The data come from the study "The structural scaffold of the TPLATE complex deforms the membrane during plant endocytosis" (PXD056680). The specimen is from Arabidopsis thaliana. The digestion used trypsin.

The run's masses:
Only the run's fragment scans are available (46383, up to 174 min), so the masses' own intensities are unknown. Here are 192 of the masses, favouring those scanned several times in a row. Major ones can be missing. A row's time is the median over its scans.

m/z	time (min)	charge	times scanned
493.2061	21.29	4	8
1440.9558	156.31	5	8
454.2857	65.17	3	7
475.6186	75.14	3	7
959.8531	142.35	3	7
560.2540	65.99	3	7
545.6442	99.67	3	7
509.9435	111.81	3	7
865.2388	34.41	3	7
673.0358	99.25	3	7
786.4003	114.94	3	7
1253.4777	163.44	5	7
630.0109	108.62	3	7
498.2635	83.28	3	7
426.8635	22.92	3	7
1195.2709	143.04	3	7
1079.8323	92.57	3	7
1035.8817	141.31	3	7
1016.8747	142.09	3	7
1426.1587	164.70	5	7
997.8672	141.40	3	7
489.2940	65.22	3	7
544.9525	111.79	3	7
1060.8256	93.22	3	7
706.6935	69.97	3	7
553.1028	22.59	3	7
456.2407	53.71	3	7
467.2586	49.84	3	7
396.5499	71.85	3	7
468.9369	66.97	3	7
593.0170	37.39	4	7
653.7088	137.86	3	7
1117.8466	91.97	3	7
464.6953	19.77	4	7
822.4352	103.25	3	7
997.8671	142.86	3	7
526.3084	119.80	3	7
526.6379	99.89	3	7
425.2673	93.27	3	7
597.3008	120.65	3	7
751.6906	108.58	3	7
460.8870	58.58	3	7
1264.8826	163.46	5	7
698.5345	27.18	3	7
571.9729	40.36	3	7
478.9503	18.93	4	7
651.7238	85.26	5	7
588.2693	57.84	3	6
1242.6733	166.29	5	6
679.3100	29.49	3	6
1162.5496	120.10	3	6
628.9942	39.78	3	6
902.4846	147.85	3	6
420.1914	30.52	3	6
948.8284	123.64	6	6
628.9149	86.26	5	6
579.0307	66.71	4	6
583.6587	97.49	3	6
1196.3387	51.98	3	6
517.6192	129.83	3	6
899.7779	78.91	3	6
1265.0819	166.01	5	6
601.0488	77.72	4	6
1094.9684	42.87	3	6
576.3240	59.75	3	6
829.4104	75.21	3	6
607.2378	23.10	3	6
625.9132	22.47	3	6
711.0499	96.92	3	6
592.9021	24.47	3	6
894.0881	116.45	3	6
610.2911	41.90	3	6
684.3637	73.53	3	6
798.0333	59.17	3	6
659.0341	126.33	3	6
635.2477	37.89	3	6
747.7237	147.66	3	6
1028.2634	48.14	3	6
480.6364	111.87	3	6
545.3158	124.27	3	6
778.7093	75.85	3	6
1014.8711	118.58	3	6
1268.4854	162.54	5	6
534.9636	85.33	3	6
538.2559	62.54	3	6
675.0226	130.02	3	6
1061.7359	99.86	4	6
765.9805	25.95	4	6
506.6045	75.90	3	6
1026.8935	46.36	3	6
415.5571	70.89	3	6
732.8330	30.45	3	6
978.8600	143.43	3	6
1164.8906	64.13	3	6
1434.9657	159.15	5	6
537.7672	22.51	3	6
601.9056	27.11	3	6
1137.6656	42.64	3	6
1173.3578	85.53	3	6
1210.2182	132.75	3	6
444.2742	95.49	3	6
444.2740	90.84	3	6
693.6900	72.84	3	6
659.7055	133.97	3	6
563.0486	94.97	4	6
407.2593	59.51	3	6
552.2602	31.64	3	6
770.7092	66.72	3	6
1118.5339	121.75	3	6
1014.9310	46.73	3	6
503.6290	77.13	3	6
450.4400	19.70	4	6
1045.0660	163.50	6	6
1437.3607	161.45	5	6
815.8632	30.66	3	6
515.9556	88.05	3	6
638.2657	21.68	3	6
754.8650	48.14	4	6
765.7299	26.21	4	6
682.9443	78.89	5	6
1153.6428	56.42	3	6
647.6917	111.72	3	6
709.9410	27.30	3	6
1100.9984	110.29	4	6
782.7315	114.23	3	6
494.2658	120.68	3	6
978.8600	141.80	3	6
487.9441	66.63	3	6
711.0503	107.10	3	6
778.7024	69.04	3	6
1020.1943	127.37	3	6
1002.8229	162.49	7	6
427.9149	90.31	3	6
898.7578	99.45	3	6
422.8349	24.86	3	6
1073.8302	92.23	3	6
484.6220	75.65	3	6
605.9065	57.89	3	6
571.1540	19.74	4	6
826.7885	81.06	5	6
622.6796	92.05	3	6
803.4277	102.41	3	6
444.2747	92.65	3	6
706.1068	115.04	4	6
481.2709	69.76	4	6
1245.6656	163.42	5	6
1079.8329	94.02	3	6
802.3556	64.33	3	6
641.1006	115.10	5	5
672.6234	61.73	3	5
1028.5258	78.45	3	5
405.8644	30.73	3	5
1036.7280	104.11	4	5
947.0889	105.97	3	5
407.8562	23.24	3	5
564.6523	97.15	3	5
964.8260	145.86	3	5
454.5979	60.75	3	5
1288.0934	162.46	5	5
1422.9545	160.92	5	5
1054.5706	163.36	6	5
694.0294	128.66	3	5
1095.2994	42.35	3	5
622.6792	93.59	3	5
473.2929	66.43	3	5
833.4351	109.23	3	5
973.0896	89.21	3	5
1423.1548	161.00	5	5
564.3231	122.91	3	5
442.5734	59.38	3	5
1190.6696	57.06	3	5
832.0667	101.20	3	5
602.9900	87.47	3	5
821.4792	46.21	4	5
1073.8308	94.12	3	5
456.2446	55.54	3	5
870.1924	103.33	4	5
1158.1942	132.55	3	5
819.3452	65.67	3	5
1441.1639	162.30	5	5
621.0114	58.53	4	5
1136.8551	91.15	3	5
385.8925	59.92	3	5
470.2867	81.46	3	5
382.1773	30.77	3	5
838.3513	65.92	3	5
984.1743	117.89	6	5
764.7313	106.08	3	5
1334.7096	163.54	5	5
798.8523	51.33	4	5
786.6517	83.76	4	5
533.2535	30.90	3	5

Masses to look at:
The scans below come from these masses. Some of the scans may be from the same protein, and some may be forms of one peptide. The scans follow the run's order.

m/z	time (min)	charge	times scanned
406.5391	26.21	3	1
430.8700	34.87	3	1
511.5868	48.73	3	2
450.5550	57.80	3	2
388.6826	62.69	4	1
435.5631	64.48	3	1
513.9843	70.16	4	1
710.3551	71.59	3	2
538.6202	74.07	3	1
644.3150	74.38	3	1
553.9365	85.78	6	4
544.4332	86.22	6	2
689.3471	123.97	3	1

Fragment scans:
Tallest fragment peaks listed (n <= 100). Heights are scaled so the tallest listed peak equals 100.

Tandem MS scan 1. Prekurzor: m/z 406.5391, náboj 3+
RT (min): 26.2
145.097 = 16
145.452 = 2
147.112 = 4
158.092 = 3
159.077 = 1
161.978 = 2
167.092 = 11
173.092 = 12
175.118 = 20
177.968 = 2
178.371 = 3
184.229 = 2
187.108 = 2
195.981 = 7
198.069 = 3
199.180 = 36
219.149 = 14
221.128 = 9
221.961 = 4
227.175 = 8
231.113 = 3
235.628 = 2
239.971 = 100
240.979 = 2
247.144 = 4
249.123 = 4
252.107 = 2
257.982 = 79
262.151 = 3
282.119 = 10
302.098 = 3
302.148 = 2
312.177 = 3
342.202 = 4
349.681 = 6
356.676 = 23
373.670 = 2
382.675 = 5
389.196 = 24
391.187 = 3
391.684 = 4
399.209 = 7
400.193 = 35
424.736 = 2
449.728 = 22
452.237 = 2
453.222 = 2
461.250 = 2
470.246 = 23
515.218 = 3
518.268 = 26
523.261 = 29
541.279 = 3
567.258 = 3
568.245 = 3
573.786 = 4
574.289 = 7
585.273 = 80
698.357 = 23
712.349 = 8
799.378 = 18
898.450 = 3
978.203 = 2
Candidate: ATFVSH[+57.0215]GNTAR (prob. 0.90)
From: Stearoyl-[acyl-carrier-protein] 9-desaturase 6, chloroplastic (S-ACP-DES6, Q84VY3)
Marked peaks:
145.097  a2
158.092  y1-NH3
173.092  b2
175.118  y1
302.148  b3-H2O
356.676  y6²⁺
391.187  y7-H2O²⁺
391.684  y7-NH3²⁺
400.193  y7²⁺
449.728  y8²⁺
461.250  y4
518.268  y5
523.261  y9²⁺
573.786  y10²⁺
712.349  y6
799.378  y7
898.450  y8

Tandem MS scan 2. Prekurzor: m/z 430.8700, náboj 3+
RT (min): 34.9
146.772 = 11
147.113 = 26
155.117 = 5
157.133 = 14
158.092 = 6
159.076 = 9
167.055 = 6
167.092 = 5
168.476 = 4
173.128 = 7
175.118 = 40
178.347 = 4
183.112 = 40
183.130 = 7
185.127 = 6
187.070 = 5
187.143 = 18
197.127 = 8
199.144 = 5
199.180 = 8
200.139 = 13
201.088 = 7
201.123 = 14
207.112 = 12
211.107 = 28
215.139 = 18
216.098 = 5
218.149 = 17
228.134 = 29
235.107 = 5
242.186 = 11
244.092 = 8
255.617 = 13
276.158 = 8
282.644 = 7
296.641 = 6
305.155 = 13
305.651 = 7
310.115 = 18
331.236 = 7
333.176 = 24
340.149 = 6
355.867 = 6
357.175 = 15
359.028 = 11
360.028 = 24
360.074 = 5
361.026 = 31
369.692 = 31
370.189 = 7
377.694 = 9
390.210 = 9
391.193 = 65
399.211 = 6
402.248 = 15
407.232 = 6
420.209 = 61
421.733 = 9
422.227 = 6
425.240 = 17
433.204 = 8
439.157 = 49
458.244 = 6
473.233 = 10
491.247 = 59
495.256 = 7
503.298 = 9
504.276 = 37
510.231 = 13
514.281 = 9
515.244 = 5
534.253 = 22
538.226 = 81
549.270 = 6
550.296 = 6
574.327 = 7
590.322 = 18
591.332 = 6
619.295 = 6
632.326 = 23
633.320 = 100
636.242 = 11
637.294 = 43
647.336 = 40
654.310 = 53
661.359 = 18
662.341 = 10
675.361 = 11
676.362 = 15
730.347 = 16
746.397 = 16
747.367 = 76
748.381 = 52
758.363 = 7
Candidate: DGHEVVYASGEK (prob. 0.99)
From: FHA domain-containing protein FHA2 (FHA2, Q9SFV2)
Marked peaks:
147.113  y1
167.092  y3²⁺
216.098  int ASG
276.158  y2
310.115  b3
333.176  y3
420.209  y4
439.157  b4
473.233  y5-H2O
491.247  y5
510.231  a5
538.226  b5
637.294  b6
654.310  y6

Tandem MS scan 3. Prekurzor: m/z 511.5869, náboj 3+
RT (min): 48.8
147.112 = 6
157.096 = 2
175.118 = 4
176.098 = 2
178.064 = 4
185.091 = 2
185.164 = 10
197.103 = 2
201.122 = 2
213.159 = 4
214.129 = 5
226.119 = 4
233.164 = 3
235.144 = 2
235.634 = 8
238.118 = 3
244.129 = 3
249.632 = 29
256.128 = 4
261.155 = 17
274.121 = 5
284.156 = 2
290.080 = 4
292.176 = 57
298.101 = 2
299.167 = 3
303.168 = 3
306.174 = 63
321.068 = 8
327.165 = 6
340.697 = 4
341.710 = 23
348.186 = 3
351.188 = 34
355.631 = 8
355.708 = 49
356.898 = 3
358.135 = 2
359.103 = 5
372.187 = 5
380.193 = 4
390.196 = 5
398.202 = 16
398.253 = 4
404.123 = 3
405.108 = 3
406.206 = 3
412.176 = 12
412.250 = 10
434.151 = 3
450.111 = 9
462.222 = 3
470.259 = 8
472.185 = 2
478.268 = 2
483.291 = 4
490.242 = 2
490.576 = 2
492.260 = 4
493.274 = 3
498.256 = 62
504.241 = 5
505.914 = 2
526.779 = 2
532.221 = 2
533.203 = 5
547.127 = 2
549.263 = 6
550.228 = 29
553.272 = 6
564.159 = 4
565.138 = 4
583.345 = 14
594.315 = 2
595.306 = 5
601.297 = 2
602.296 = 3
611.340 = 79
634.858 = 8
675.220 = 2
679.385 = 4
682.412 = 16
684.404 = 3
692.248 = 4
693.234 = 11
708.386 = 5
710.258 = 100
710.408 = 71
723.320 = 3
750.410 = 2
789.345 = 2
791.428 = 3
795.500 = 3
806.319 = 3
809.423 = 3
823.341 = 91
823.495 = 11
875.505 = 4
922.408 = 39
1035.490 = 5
Candidate: GRHFLVIC[+57.0215]C[+57.0215]ENK (prob. 0.99)
From: Transducin/WD40 repeat-like superfamily protein (TWD40-2, F4KIH8)
Marked peaks:
147.112  y1
176.098  b3²⁺
185.164  int LV-CO
197.103  b2-NH3
213.159  int LV
214.129  b2
244.129  y2-NH3
249.632  b4²⁺
261.155  y2
274.121  int IC[+57.0215]
290.080  int C[+57.0215]E
306.174  b5²⁺
321.068  int C[+57.0215]C[+57.0215]
351.188  b3
355.631  y5²⁺
355.708  b6²⁺
372.187  y3-H2O
390.196  y3
404.123  int C[+57.0215]EN
412.176  y6²⁺
412.250  b7²⁺
434.151  int IC[+57.0215]C[+57.0215]
450.111  int C[+57.0215]C[+57.0215]E
470.259  a4
492.260  b8²⁺
498.256  b4
505.914  parent-NH3³⁺
532.221  y4-H2O
533.203  y4-NH3
550.228  y4
583.345  a5
594.315  b5-NH3
611.340  b5
682.412  a6
692.248  y5-H2O
693.234  y5-NH3
710.258  y5
710.408  b6
795.500  a7
806.319  y6-NH3
823.341  y6
823.495  b7
922.408  y7
1035.490  y8

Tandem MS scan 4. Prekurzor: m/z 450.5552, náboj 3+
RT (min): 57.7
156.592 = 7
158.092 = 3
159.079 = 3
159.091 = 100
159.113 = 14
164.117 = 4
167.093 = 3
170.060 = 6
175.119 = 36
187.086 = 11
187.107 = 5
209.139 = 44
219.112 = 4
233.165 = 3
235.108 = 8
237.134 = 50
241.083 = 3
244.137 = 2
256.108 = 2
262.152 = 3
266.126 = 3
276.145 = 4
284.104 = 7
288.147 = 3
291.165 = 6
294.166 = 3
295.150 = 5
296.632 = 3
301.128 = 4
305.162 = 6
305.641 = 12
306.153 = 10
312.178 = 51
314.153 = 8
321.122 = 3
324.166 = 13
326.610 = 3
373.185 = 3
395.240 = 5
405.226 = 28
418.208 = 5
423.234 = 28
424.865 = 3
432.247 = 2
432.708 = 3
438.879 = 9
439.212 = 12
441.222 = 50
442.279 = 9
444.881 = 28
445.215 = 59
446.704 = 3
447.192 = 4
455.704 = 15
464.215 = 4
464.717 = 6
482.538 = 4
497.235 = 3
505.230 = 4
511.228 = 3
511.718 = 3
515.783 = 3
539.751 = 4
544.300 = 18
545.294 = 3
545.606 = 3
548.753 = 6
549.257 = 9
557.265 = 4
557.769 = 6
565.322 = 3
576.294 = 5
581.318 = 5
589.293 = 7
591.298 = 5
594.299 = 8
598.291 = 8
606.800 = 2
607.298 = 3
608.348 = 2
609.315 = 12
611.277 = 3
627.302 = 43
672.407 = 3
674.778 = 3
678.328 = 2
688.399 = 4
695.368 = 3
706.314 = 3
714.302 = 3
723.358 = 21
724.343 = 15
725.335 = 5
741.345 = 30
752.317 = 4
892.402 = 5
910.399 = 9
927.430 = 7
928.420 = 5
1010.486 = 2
Candidate: HVSVWNWEHR (prob. 0.99)
From: Transducin/WD40 repeat-like superfamily protein (TWD40-2, F4KIH8)
Marked peaks:
156.592  y2²⁺
158.092  y1-NH3
159.091  W immonium
159.113  int VS-CO
175.119  y1
187.107  int VS
209.139  a2
237.134  b2
294.166  y2-H2O
295.150  y2-NH3
301.128  int WN
305.162  b5²⁺
305.641  y4-NH3²⁺
306.153  b3-H2O
312.178  y2
314.153  y4²⁺
324.166  b3
373.185  int SVW
395.240  a4
405.226  b4-H2O
423.234  b4
441.222  y3
444.881  parent-NH3³⁺
446.704  b7-NH3²⁺
455.704  y6-NH3²⁺
464.215  y6²⁺
505.230  y7-NH3²⁺
511.228  b8-NH3²⁺
548.753  y8-NH3²⁺
557.265  y8²⁺
581.318  a5
591.298  b5-H2O
598.291  y9-NH3²⁺
606.800  y9²⁺
607.298  y9²⁺ iso1
609.315  b5
627.302  y4
695.368  a6
723.358  b6
741.345  y5
892.402  b7-NH3
910.399  y6-NH3
927.430  y6

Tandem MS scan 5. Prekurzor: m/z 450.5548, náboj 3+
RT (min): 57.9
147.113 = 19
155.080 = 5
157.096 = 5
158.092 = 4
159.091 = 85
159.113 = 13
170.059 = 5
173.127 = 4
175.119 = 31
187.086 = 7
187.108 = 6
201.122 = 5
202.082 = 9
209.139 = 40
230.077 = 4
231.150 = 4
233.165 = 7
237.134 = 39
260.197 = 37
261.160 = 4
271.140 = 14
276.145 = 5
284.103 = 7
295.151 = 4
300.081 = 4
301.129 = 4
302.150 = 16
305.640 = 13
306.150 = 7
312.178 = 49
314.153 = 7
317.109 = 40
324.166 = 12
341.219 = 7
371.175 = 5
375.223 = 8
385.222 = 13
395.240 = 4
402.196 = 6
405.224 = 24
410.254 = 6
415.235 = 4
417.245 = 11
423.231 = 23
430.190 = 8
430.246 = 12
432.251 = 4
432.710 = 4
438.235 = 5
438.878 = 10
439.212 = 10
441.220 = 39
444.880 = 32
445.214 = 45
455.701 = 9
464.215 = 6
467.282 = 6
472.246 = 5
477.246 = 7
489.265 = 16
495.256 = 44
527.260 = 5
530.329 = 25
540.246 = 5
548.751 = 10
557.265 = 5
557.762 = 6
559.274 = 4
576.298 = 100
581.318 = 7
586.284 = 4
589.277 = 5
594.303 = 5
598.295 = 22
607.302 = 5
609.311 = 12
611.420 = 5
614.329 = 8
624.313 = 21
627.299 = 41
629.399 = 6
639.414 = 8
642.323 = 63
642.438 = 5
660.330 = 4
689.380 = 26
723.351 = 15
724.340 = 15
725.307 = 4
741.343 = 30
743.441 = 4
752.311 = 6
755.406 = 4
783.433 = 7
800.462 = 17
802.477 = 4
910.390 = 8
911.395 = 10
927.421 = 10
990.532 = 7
The same precursor as scan 4 and at about the same time. Recurring here: that scan's y2, y3, y4, y4²⁺, y5, y6, y6²⁺ and y8²⁺.
Candidate: HVSVWNWEHR (prob. 0.99)
From: Transducin/WD40 repeat-like superfamily protein (TWD40-2, F4KIH8)
Marked peaks:
158.092  y1-NH3
159.091  W immonium
159.113  int VS-CO
175.119  y1
187.108  int VS
209.139  a2
237.134  b2
295.151  y2-NH3
301.129  int WN
305.640  y4-NH3²⁺
312.178  y2
314.153  y4²⁺
324.166  b3
371.175  y5²⁺
395.240  a4
405.224  b4-H2O
423.231  b4
441.220  y3
444.880  parent-NH3³⁺
445.214  parent-NH3³⁺ iso1
455.701  y6-NH3²⁺
464.215  y6²⁺
548.751  y8-NH3²⁺
557.265  y8²⁺
557.762  y8²⁺ iso1
581.318  a5
609.311  b5
627.299  y4
723.351  b6
741.343  y5
910.390  y6-NH3
927.421  y6

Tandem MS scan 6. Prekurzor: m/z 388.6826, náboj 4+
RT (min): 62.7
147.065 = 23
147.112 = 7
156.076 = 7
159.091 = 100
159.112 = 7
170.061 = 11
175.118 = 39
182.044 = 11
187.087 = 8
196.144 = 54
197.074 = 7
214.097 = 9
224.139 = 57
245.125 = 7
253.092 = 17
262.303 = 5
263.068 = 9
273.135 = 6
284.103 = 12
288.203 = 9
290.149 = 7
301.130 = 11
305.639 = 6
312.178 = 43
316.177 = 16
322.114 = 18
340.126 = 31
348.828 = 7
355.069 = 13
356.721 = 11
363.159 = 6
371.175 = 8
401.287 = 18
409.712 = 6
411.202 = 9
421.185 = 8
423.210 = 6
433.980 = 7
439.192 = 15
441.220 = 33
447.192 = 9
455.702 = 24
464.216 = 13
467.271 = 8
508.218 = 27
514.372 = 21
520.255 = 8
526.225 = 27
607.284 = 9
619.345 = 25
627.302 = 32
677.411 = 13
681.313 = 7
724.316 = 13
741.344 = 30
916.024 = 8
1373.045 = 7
Compared with scan 4, this peptide measures about 202.06 Da heavier. The peaks in common include that scan's y1, y2, y3, y4, y5 and y6²⁺. Shifted by that mass: that scan's b2 to 439.192 (b4 here), b3 to 526.225 (b5 here).
Candidate: SDHVSVWNWEHR (prob. 0.99)
From: Transducin/WD40 repeat-like superfamily protein (TWD40-2, F4KIH8)
Marked peaks:
159.091  W immonium
175.118  y1
253.092  int DH
273.135  int WN-CO
301.130  int WN
305.639  y4-NH3²⁺
312.178  y2
322.114  b3-H2O
340.126  b3
371.175  y5²⁺
411.202  a4
421.185  b4-H2O
423.210  y3-H2O
439.192  b4
441.220  y3
455.702  y6-NH3²⁺
464.216  y6²⁺
508.218  b5-H2O
526.225  b5
607.284  b6-H2O
627.302  y4
724.316  y5-NH3
741.344  y5

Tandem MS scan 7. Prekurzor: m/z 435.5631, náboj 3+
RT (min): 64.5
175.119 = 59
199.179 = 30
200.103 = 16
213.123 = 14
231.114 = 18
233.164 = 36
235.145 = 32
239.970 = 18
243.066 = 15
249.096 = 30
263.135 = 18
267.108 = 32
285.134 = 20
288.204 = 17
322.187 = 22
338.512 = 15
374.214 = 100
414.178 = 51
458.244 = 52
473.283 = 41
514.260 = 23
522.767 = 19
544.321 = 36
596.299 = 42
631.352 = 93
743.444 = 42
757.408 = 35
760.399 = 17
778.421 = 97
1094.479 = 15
Candidate: LFEHFSAVAQR (prob. 0.99)
From: Stearoyl-[acyl-carrier-protein] 9-desaturase 6, chloroplastic (S-ACP-DES6, Q84VY3)
Marked peaks:
175.119  y1
200.103  int AQ
233.164  a2
249.096  int EH-H2O
267.108  int EH
285.134  int HF
374.214  y3
414.178  int FEH
458.244  y8²⁺
473.283  y4
522.767  y9²⁺
544.321  y5
596.299  y10²⁺
631.352  y6
778.421  y7

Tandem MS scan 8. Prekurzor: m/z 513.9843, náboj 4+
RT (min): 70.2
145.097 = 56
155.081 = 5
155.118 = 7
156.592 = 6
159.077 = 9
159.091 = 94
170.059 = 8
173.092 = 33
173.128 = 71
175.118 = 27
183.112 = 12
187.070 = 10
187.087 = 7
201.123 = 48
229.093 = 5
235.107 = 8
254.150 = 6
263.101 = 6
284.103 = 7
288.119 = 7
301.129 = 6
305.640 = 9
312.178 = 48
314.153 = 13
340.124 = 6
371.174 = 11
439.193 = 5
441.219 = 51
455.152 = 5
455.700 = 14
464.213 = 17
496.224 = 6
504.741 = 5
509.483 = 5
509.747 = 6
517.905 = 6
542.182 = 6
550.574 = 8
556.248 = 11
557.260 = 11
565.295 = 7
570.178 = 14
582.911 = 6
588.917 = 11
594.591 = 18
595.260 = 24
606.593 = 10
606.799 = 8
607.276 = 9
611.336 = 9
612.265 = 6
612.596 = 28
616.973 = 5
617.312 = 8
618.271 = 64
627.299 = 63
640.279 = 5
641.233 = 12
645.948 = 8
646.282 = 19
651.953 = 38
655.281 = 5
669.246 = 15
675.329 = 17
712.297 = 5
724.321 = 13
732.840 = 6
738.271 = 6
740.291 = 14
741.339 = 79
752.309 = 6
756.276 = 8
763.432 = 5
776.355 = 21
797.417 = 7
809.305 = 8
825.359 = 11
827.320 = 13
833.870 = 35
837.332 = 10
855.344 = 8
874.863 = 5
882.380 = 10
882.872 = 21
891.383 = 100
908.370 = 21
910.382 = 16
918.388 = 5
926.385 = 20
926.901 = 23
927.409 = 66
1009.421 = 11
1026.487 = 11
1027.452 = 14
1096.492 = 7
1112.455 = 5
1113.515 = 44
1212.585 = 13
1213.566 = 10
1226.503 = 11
Compared with scan 6, this peptide measures about 501.21 Da heavier. The peaks in common include that scan's y1, y2, y3, y4, y5, y5²⁺ and y6²⁺.
Candidate: VTADDSDHVSVWNWEHR (prob. 0.99)
From: Transducin/WD40 repeat-like superfamily protein (TWD40-2, F4KIH8)
Marked peaks:
145.097  int TA-CO
155.081  int TA-H2O
156.592  y2²⁺
159.077  int AD-CO
159.091  W immonium
173.092  int TA
173.128  a2
175.118  y1
183.112  b2-H2O
187.070  int AD
201.123  b2
254.150  b3-H2O
288.119  int TAD
301.129  int WN
305.640  y4-NH3²⁺
312.178  y2
314.153  y4²⁺
340.124  int SDH
371.174  y5²⁺
439.193  int SDHV
441.219  y3
455.152  int DSDH
455.700  y6-NH3²⁺
464.213  y6²⁺
504.741  y7-H2O²⁺
509.483  parent-H2O⁴⁺
517.905  y12³⁺
556.248  y13³⁺
557.260  y8²⁺
594.591  y14³⁺
606.799  y9²⁺
618.271  y15³⁺
627.299  y4
651.953  y16³⁺
675.329  y10²⁺
724.321  y5-NH3
732.840  y11²⁺
741.339  y5
776.355  y12²⁺
825.359  y13-NH3²⁺
833.870  y13²⁺
882.380  y14-H2O²⁺
882.872  y14-NH3²⁺
891.383  y14²⁺
918.388  y15-NH3²⁺
926.901  y15²⁺
1009.421  b10-H2O
1026.487  y7
1096.492  y8-NH3
1113.515  y8
1212.585  y9

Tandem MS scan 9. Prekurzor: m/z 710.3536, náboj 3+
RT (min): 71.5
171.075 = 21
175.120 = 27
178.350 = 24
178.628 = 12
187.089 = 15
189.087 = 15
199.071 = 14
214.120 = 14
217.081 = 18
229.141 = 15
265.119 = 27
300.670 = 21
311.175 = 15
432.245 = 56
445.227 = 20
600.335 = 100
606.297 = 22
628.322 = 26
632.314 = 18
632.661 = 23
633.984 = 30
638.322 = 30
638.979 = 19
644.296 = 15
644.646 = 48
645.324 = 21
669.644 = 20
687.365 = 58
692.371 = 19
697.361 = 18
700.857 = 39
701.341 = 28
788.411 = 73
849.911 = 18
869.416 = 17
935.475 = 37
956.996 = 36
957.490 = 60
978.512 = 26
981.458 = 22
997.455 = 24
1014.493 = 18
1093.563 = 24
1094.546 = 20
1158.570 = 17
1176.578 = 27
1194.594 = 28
Candidate: ESPSAVNHLTSAFTSPAPSTK (prob. 0.90)
From: Transducin/WD40 repeat-like superfamily protein (TWD40-2, F4KIH8)
Marked peaks:
189.087  a2
199.071  b2-H2O
217.081  b2
300.670  y6²⁺
432.245  y4
600.335  y6
606.297  int PSAVNH
687.365  y7
788.411  y8
935.475  b9
956.996  y19²⁺
957.490  y19²⁺ iso1
1093.563  y11
1176.578  b12-H2O
1194.594  b12

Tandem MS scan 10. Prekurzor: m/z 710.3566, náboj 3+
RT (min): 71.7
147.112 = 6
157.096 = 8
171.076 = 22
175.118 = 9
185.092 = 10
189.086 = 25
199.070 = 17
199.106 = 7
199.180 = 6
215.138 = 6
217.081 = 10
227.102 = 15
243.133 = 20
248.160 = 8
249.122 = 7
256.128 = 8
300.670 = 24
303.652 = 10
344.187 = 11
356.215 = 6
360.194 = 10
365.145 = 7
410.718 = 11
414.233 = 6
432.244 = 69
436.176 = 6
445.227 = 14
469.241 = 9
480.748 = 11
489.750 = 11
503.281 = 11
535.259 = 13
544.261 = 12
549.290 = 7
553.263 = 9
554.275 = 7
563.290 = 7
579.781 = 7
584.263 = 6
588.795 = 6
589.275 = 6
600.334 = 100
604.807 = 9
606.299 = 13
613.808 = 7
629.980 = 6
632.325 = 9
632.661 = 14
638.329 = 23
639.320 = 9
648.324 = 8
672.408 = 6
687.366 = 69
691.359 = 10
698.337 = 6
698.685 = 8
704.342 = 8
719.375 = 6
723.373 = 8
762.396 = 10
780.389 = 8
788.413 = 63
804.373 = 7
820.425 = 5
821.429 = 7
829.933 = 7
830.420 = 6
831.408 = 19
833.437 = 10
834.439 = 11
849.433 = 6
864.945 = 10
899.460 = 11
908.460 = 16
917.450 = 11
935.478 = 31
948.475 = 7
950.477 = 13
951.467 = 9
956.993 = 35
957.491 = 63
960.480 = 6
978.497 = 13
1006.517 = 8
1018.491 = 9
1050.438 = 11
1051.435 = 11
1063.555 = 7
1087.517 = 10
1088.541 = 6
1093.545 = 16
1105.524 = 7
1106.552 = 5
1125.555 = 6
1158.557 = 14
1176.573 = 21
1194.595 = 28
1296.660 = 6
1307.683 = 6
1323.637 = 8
Same precursor as scan 9 and at about the same time. The peaks in common include that scan's b2, y4, y6, y6²⁺, y7, y8, y11 and y19²⁺.
Candidate: ESPSAVNHLTSAFTSPAPSTK (prob. 0.99)
From: Transducin/WD40 repeat-like superfamily protein (TWD40-2, F4KIH8)
Marked peaks:
147.112  y1
157.096  int SP-CO
185.092  int SP
189.086  a2
199.070  b2-H2O
215.138  int LT
217.081  b2
248.160  y2
249.122  int FT
256.128  int PSA
300.670  y6²⁺
344.187  y7²⁺
414.233  y4-H2O
432.244  y4
469.241  int PSAVN
503.281  y5
553.263  b6-H2O
589.275  b12-NH3²⁺
600.334  y6
606.299  int PSAVNH
638.329  y19³⁺
687.366  y7
704.342  parent-H2O³⁺
788.413  y8
820.425  y16-H2O²⁺
864.945  y17²⁺
899.460  y18-H2O²⁺
908.460  y18²⁺
917.450  b9-H2O
935.478  y9
948.475  y19-NH3²⁺
956.993  y19²⁺
957.491  y19²⁺ iso1
1006.517  y10
1018.491  b10-H2O
1093.545  y11
1105.524  b11-H2O
1307.683  y13
1323.637  b13-H2O

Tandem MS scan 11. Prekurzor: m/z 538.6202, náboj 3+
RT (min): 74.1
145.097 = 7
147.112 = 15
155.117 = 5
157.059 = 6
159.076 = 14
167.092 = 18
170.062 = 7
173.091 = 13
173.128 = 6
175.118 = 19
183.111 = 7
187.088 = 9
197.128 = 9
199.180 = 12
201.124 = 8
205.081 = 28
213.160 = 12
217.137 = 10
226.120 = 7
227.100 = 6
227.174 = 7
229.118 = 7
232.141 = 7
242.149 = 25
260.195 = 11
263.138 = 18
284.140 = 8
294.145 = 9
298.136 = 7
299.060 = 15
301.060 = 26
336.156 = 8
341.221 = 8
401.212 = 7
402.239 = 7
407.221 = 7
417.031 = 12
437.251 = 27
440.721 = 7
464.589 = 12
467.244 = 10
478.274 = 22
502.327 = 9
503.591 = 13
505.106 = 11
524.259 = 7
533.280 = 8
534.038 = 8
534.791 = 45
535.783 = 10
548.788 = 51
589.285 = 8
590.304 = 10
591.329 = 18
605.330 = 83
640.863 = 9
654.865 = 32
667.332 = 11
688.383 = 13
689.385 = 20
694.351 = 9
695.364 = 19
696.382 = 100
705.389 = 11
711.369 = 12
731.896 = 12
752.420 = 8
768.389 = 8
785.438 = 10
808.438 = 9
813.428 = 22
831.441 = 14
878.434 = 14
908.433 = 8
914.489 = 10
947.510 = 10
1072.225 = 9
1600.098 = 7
Candidate: IQVHPTHPWLVTAD (prob. 0.99)
From: Transducin/WD40 repeat-like superfamily protein (TWD40-2, F4KIH8)
Marked peaks:
205.081  y2
242.149  b2
341.221  b3
407.221  b7²⁺
478.274  b4
548.788  b9²⁺
605.330  b10²⁺
654.865  b11²⁺
696.382  b12-H2O²⁺
705.389  b12²⁺
731.896  b13-H2O²⁺
785.438  a7
813.428  b7

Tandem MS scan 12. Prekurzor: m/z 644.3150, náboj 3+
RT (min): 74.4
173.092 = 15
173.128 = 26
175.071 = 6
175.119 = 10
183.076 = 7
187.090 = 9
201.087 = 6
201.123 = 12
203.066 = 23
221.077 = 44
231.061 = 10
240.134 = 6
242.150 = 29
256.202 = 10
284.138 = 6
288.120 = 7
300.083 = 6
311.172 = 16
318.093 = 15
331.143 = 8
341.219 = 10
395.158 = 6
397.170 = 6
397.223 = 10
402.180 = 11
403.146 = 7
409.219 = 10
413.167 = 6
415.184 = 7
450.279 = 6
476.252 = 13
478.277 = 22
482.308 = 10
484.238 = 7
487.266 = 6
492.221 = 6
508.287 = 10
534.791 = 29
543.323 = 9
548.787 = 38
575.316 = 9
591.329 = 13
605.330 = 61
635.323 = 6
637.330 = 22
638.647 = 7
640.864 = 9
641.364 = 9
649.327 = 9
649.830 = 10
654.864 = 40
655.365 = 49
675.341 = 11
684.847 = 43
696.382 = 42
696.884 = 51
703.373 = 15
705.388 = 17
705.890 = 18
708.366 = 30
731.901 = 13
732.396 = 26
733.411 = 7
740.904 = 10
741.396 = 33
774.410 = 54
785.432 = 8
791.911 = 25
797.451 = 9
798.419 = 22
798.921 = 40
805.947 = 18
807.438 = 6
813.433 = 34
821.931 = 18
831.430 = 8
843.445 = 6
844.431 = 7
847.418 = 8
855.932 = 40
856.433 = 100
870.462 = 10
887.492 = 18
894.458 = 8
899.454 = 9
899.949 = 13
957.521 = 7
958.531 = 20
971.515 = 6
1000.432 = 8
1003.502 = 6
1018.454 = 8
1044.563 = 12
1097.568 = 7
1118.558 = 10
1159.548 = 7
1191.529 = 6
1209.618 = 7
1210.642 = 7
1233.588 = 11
Compared with scan 11, the neutral mass is about 317.08 Da heavier. Shared peaks include scan 11's b2, b3, b4, b7, b9²⁺, b10²⁺, b11²⁺ and b12²⁺.
Candidate: IQVHPTHPWLVTADDSD (prob. 0.99)
From: Transducin/WD40 repeat-like superfamily protein (TWD40-2, F4KIH8)
Marked peaks:
203.066  y2-H2O
221.077  y2
242.150  b2
288.120  int TAD
318.093  y3-H2O
341.219  b3
397.223  int PWL
403.146  int TADD
450.279  a4
478.277  b4
548.787  b9²⁺
605.330  b10²⁺
654.864  b11²⁺
655.365  b11²⁺ iso1
696.382  b12-H2O²⁺
696.884  b12-H2O²⁺ iso1
705.388  b12²⁺
705.890  b12²⁺ iso1
731.901  b13-H2O²⁺
732.396  b13-NH3²⁺
740.904  b13²⁺
798.419  b14²⁺
798.921  b14²⁺ iso1
813.433  b7
847.418  b15-NH3²⁺
855.932  b15²⁺
899.454  b16²⁺
899.949  b16²⁺ iso1

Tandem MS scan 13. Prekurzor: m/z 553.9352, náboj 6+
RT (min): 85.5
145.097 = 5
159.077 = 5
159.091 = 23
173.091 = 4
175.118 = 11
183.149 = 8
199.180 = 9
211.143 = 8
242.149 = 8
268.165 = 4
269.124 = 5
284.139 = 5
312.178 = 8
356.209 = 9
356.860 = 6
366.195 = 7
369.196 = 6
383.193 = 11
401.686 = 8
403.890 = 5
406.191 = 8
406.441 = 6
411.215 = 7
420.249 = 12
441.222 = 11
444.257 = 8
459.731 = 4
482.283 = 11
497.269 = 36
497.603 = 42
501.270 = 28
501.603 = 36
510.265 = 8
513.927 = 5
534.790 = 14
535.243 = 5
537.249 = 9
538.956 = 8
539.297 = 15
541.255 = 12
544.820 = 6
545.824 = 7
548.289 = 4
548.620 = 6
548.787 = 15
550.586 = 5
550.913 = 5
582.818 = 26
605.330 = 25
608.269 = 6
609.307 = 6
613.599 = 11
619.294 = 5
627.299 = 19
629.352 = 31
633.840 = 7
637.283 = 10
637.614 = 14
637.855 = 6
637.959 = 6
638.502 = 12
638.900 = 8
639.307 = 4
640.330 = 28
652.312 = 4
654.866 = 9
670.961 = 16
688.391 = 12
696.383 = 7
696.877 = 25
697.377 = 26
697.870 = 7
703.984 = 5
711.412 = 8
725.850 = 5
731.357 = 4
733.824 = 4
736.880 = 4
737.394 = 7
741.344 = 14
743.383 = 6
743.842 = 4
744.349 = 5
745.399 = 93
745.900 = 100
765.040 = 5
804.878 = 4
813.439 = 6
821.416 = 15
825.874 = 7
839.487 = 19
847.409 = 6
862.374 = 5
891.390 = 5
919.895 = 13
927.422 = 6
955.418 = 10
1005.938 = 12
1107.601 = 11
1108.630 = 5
Relative to scan 8, the neutral mass is about 1265.66 Da heavier. The peaks in common include that scan's y1, y2, y3, y4 and y5.
Candidate: IQVHPTHPWLVTADDSDH[+57.0215]VSVWNWEHR (prob. 0.65) or IQVHPTHPWLVTADDSD[+57.0215]HVSVWNWEHR (prob. 0.10) or another sequence or form (prob. 0.25)
From: Transducin/WD40 repeat-like superfamily protein (TWD40-2, F4KIH8), if the peptide is right
Marked peaks under the best match:
159.091  W immonium
175.118  y1
242.149  b2
312.178  y2
366.195  b9³⁺
403.890  b10³⁺
441.222  y3
548.787  b9²⁺
605.330  b10²⁺
613.599  y14³⁺
627.299  y4
637.283  y15³⁺
637.614  y15³⁺ iso1
654.866  b11²⁺
670.961  y16³⁺
696.383  b12-H2O²⁺
696.877  b12-NH3²⁺
697.377  b12-NH3²⁺ iso1
703.984  y17³⁺
741.344  y5
765.040  b20³⁺
804.878  y12²⁺
813.439  b7
847.409  b15-NH3²⁺
862.374  y13²⁺
919.895  y14²⁺
927.422  y6
955.418  y15²⁺
1005.938  y16²⁺

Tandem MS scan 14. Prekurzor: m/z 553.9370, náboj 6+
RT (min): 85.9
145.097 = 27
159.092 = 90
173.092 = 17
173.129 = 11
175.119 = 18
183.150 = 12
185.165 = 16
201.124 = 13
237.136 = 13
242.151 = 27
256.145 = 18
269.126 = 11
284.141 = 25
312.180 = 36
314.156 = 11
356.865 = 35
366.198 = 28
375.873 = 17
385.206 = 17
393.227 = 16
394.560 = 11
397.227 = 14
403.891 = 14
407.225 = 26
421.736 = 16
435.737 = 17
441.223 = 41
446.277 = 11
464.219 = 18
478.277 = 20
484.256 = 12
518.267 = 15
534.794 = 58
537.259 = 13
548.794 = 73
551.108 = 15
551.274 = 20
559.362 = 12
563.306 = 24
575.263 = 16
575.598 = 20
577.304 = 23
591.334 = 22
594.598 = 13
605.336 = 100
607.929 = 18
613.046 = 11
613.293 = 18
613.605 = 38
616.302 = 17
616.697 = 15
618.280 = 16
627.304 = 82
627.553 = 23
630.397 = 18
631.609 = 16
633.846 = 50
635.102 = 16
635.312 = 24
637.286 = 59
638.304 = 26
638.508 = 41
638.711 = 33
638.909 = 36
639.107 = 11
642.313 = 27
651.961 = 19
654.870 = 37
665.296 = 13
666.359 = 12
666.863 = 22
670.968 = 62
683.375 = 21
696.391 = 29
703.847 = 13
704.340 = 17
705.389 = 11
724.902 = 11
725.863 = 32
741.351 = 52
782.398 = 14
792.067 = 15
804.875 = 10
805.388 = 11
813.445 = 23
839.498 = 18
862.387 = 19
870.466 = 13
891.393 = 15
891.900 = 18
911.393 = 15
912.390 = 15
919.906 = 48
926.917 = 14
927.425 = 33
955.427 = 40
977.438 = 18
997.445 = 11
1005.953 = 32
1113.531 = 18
Compared with scan 8, this peptide measures about 1265.67 Da heavier. Recurring here: scan 8's y1, y2, y3, y4, y4²⁺, y5, y6²⁺ and y8.
Candidate: IQVHPTHPWLVTADDSDH[+57.0215]VSVWNWEHR (prob. 0.70) or another sequence or form (prob. 0.30)
From: Transducin/WD40 repeat-like superfamily protein (TWD40-2, F4KIH8), if the peptide is right
Marked peaks:
145.097  int TA-CO
159.092  W immonium
173.092  int TA
173.129  int VT-CO
175.119  y1
201.124  int VT
237.136  int VH
242.151  b2
256.145  int PW-CO
284.141  int PW
312.180  y2
314.156  y4²⁺
366.198  b9³⁺
397.227  int PWL
403.891  b10³⁺
407.225  b7²⁺
441.223  y3
464.219  y6²⁺
478.277  b4
548.794  b9²⁺
551.108  parent-NH3⁶⁺
551.274  parent-NH3⁶⁺ iso1
575.263  y13³⁺
575.598  y13³⁺ iso1
605.336  b10²⁺
613.605  y14³⁺
627.304  y4
637.286  y15³⁺
654.870  b11²⁺
670.968  y16³⁺
696.391  b12-H2O²⁺
703.847  y10²⁺
705.389  b12²⁺
741.351  y5
804.875  y12²⁺
813.445  b7
862.387  y13²⁺
911.393  y14-NH3²⁺
919.906  y14²⁺
927.425  y6
955.427  y15²⁺
997.445  y16-NH3²⁺
1005.953  y16²⁺
1113.531  y8

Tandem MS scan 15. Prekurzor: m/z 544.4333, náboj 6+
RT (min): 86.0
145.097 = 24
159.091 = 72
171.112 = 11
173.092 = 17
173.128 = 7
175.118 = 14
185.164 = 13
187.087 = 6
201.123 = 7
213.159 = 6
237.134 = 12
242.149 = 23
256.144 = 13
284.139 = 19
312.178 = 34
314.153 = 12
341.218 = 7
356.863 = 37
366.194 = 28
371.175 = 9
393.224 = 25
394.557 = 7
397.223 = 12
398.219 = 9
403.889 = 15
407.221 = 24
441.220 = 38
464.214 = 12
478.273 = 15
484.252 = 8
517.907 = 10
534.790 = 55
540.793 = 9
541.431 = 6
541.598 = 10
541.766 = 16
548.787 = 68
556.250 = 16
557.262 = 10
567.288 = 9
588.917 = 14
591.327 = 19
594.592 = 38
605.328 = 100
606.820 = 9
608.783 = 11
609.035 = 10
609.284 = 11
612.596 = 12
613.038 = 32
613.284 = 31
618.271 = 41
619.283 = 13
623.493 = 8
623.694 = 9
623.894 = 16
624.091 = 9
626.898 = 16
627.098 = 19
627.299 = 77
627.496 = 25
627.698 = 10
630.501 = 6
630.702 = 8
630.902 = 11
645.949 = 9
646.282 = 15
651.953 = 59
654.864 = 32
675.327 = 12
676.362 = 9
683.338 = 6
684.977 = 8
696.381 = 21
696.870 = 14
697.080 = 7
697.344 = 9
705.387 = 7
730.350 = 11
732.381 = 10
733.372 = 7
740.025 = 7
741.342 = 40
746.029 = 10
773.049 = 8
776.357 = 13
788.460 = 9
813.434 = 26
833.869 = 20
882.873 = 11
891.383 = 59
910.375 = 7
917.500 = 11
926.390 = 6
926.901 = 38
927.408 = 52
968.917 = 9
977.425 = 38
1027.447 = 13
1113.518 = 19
Relative to scan 8, this peptide measures about 1208.65 Da heavier. Recurring here: scan 8's y12³⁺, y13²⁺, y13³⁺, y14²⁺, y14³⁺, y15²⁺, y15³⁺ and y16³⁺.
Candidate: IQVHPTHPWLVTADDSDHVSVWNWEHR (prob. 0.99)
From: Transducin/WD40 repeat-like superfamily protein (TWD40-2, F4KIH8)
Marked peaks:
145.097  int TA-CO
159.091  W immonium
173.092  int TA
173.128  int VT-CO
175.118  y1
185.164  int LV-CO
201.123  int VT
213.159  int LV
237.134  int VH
242.149  b2
256.144  int PW-CO
284.139  int PW
312.178  y2
314.153  y4²⁺
341.218  b3
366.194  b9³⁺
371.175  y5²⁺
397.223  int PWL
398.219  b7-H2O²⁺
403.889  b10³⁺
407.221  b7²⁺
441.220  y3
464.214  y6²⁺
478.273  b4
517.907  y12³⁺
541.431  parent-H2O⁶⁺
541.598  parent-NH3⁶⁺
541.766  parent-NH3⁶⁺ iso1
548.787  b9²⁺
556.250  y13³⁺
557.262  y8²⁺
594.592  y14³⁺
605.328  b10²⁺
609.284  y4-H2O
618.271  y15³⁺
627.299  y4
651.953  y16³⁺
654.864  b11²⁺
675.327  y10²⁺
684.977  y17³⁺
696.381  b12-H2O²⁺
696.870  b12-NH3²⁺
705.387  b12²⁺
732.381  int PTHPWL
741.342  y5
746.029  b20³⁺
776.357  y12²⁺
813.434  b7
833.869  y13²⁺
882.873  y14-NH3²⁺
891.383  y14²⁺
926.901  y15²⁺
927.408  y15²⁺ iso1
968.917  y16-NH3²⁺
977.425  y16²⁺
1113.518  y8

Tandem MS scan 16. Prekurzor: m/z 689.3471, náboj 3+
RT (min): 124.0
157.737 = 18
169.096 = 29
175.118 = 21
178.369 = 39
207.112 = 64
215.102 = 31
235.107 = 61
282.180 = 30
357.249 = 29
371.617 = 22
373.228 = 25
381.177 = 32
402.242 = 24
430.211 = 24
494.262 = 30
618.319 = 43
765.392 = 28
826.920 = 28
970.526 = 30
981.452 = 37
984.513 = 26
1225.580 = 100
Candidate: SFLPDPALPFSEFTDQVR (prob. 0.90)
From: Stearoyl-[acyl-carrier-protein] 9-desaturase 6, chloroplastic (S-ACP-DES6, Q84VY3)
Marked peaks:
169.096  int PA
175.118  y1
207.112  a2
235.107  b2
282.180  int PAL
381.177  int PDPA
402.242  y3
494.262  int PDPAL
618.319  y5
765.392  y6
981.452  y8
1225.580  y10

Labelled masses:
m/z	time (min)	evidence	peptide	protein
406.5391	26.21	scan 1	ATFVSH[+57.0215]GNTAR	S-ACP-DES6
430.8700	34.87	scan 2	DGHEVVYASGEK	FHA2
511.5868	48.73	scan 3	GRHFLVIC[+57.0215]C[+57.0215]ENK	TWD40-2
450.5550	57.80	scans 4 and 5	HVSVWNWEHR	TWD40-2
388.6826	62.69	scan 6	SDHVSVWNWEHR	TWD40-2
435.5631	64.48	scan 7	LFEHFSAVAQR	S-ACP-DES6
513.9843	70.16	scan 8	VTADDSDHVSVWNWEHR	TWD40-2
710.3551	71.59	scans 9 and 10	ESPSAVNHLTSAFTSPAPSTK	TWD40-2
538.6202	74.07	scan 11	IQVHPTHPWLVTAD	TWD40-2
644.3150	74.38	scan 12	IQVHPTHPWLVTADDSD	TWD40-2
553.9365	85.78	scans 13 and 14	IQVHPTHPWLVTADDSDH[+57.0215]VSVWNWEHR (uncertain)	TWD40-2, if the peptide is right
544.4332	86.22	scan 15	IQVHPTHPWLVTADDSDHVSVWNWEHR	TWD40-2
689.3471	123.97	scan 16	SFLPDPALPFSEFTDQVR	S-ACP-DES6

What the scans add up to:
- Scans 1, 7 and 16: 3 peptides of Stearoyl-[acyl-carrier-protein] 9-desaturase 6, chloroplastic (S-ACP-DES6, Q84VY3). These scans cover residues 89-106, 223-233 and 303-313 of its 391 residues.
- Scans 3, 4, 5, 6, 8, 9, 10, 11, 12 and 15: 8 peptides of Transducin/WD40 repeat-like superfamily protein (TWD40-2, F4KIH8). These scans cover residues 17-43 and 111-143 of its 1377 residues. Scans 13 and 14 may belong here too.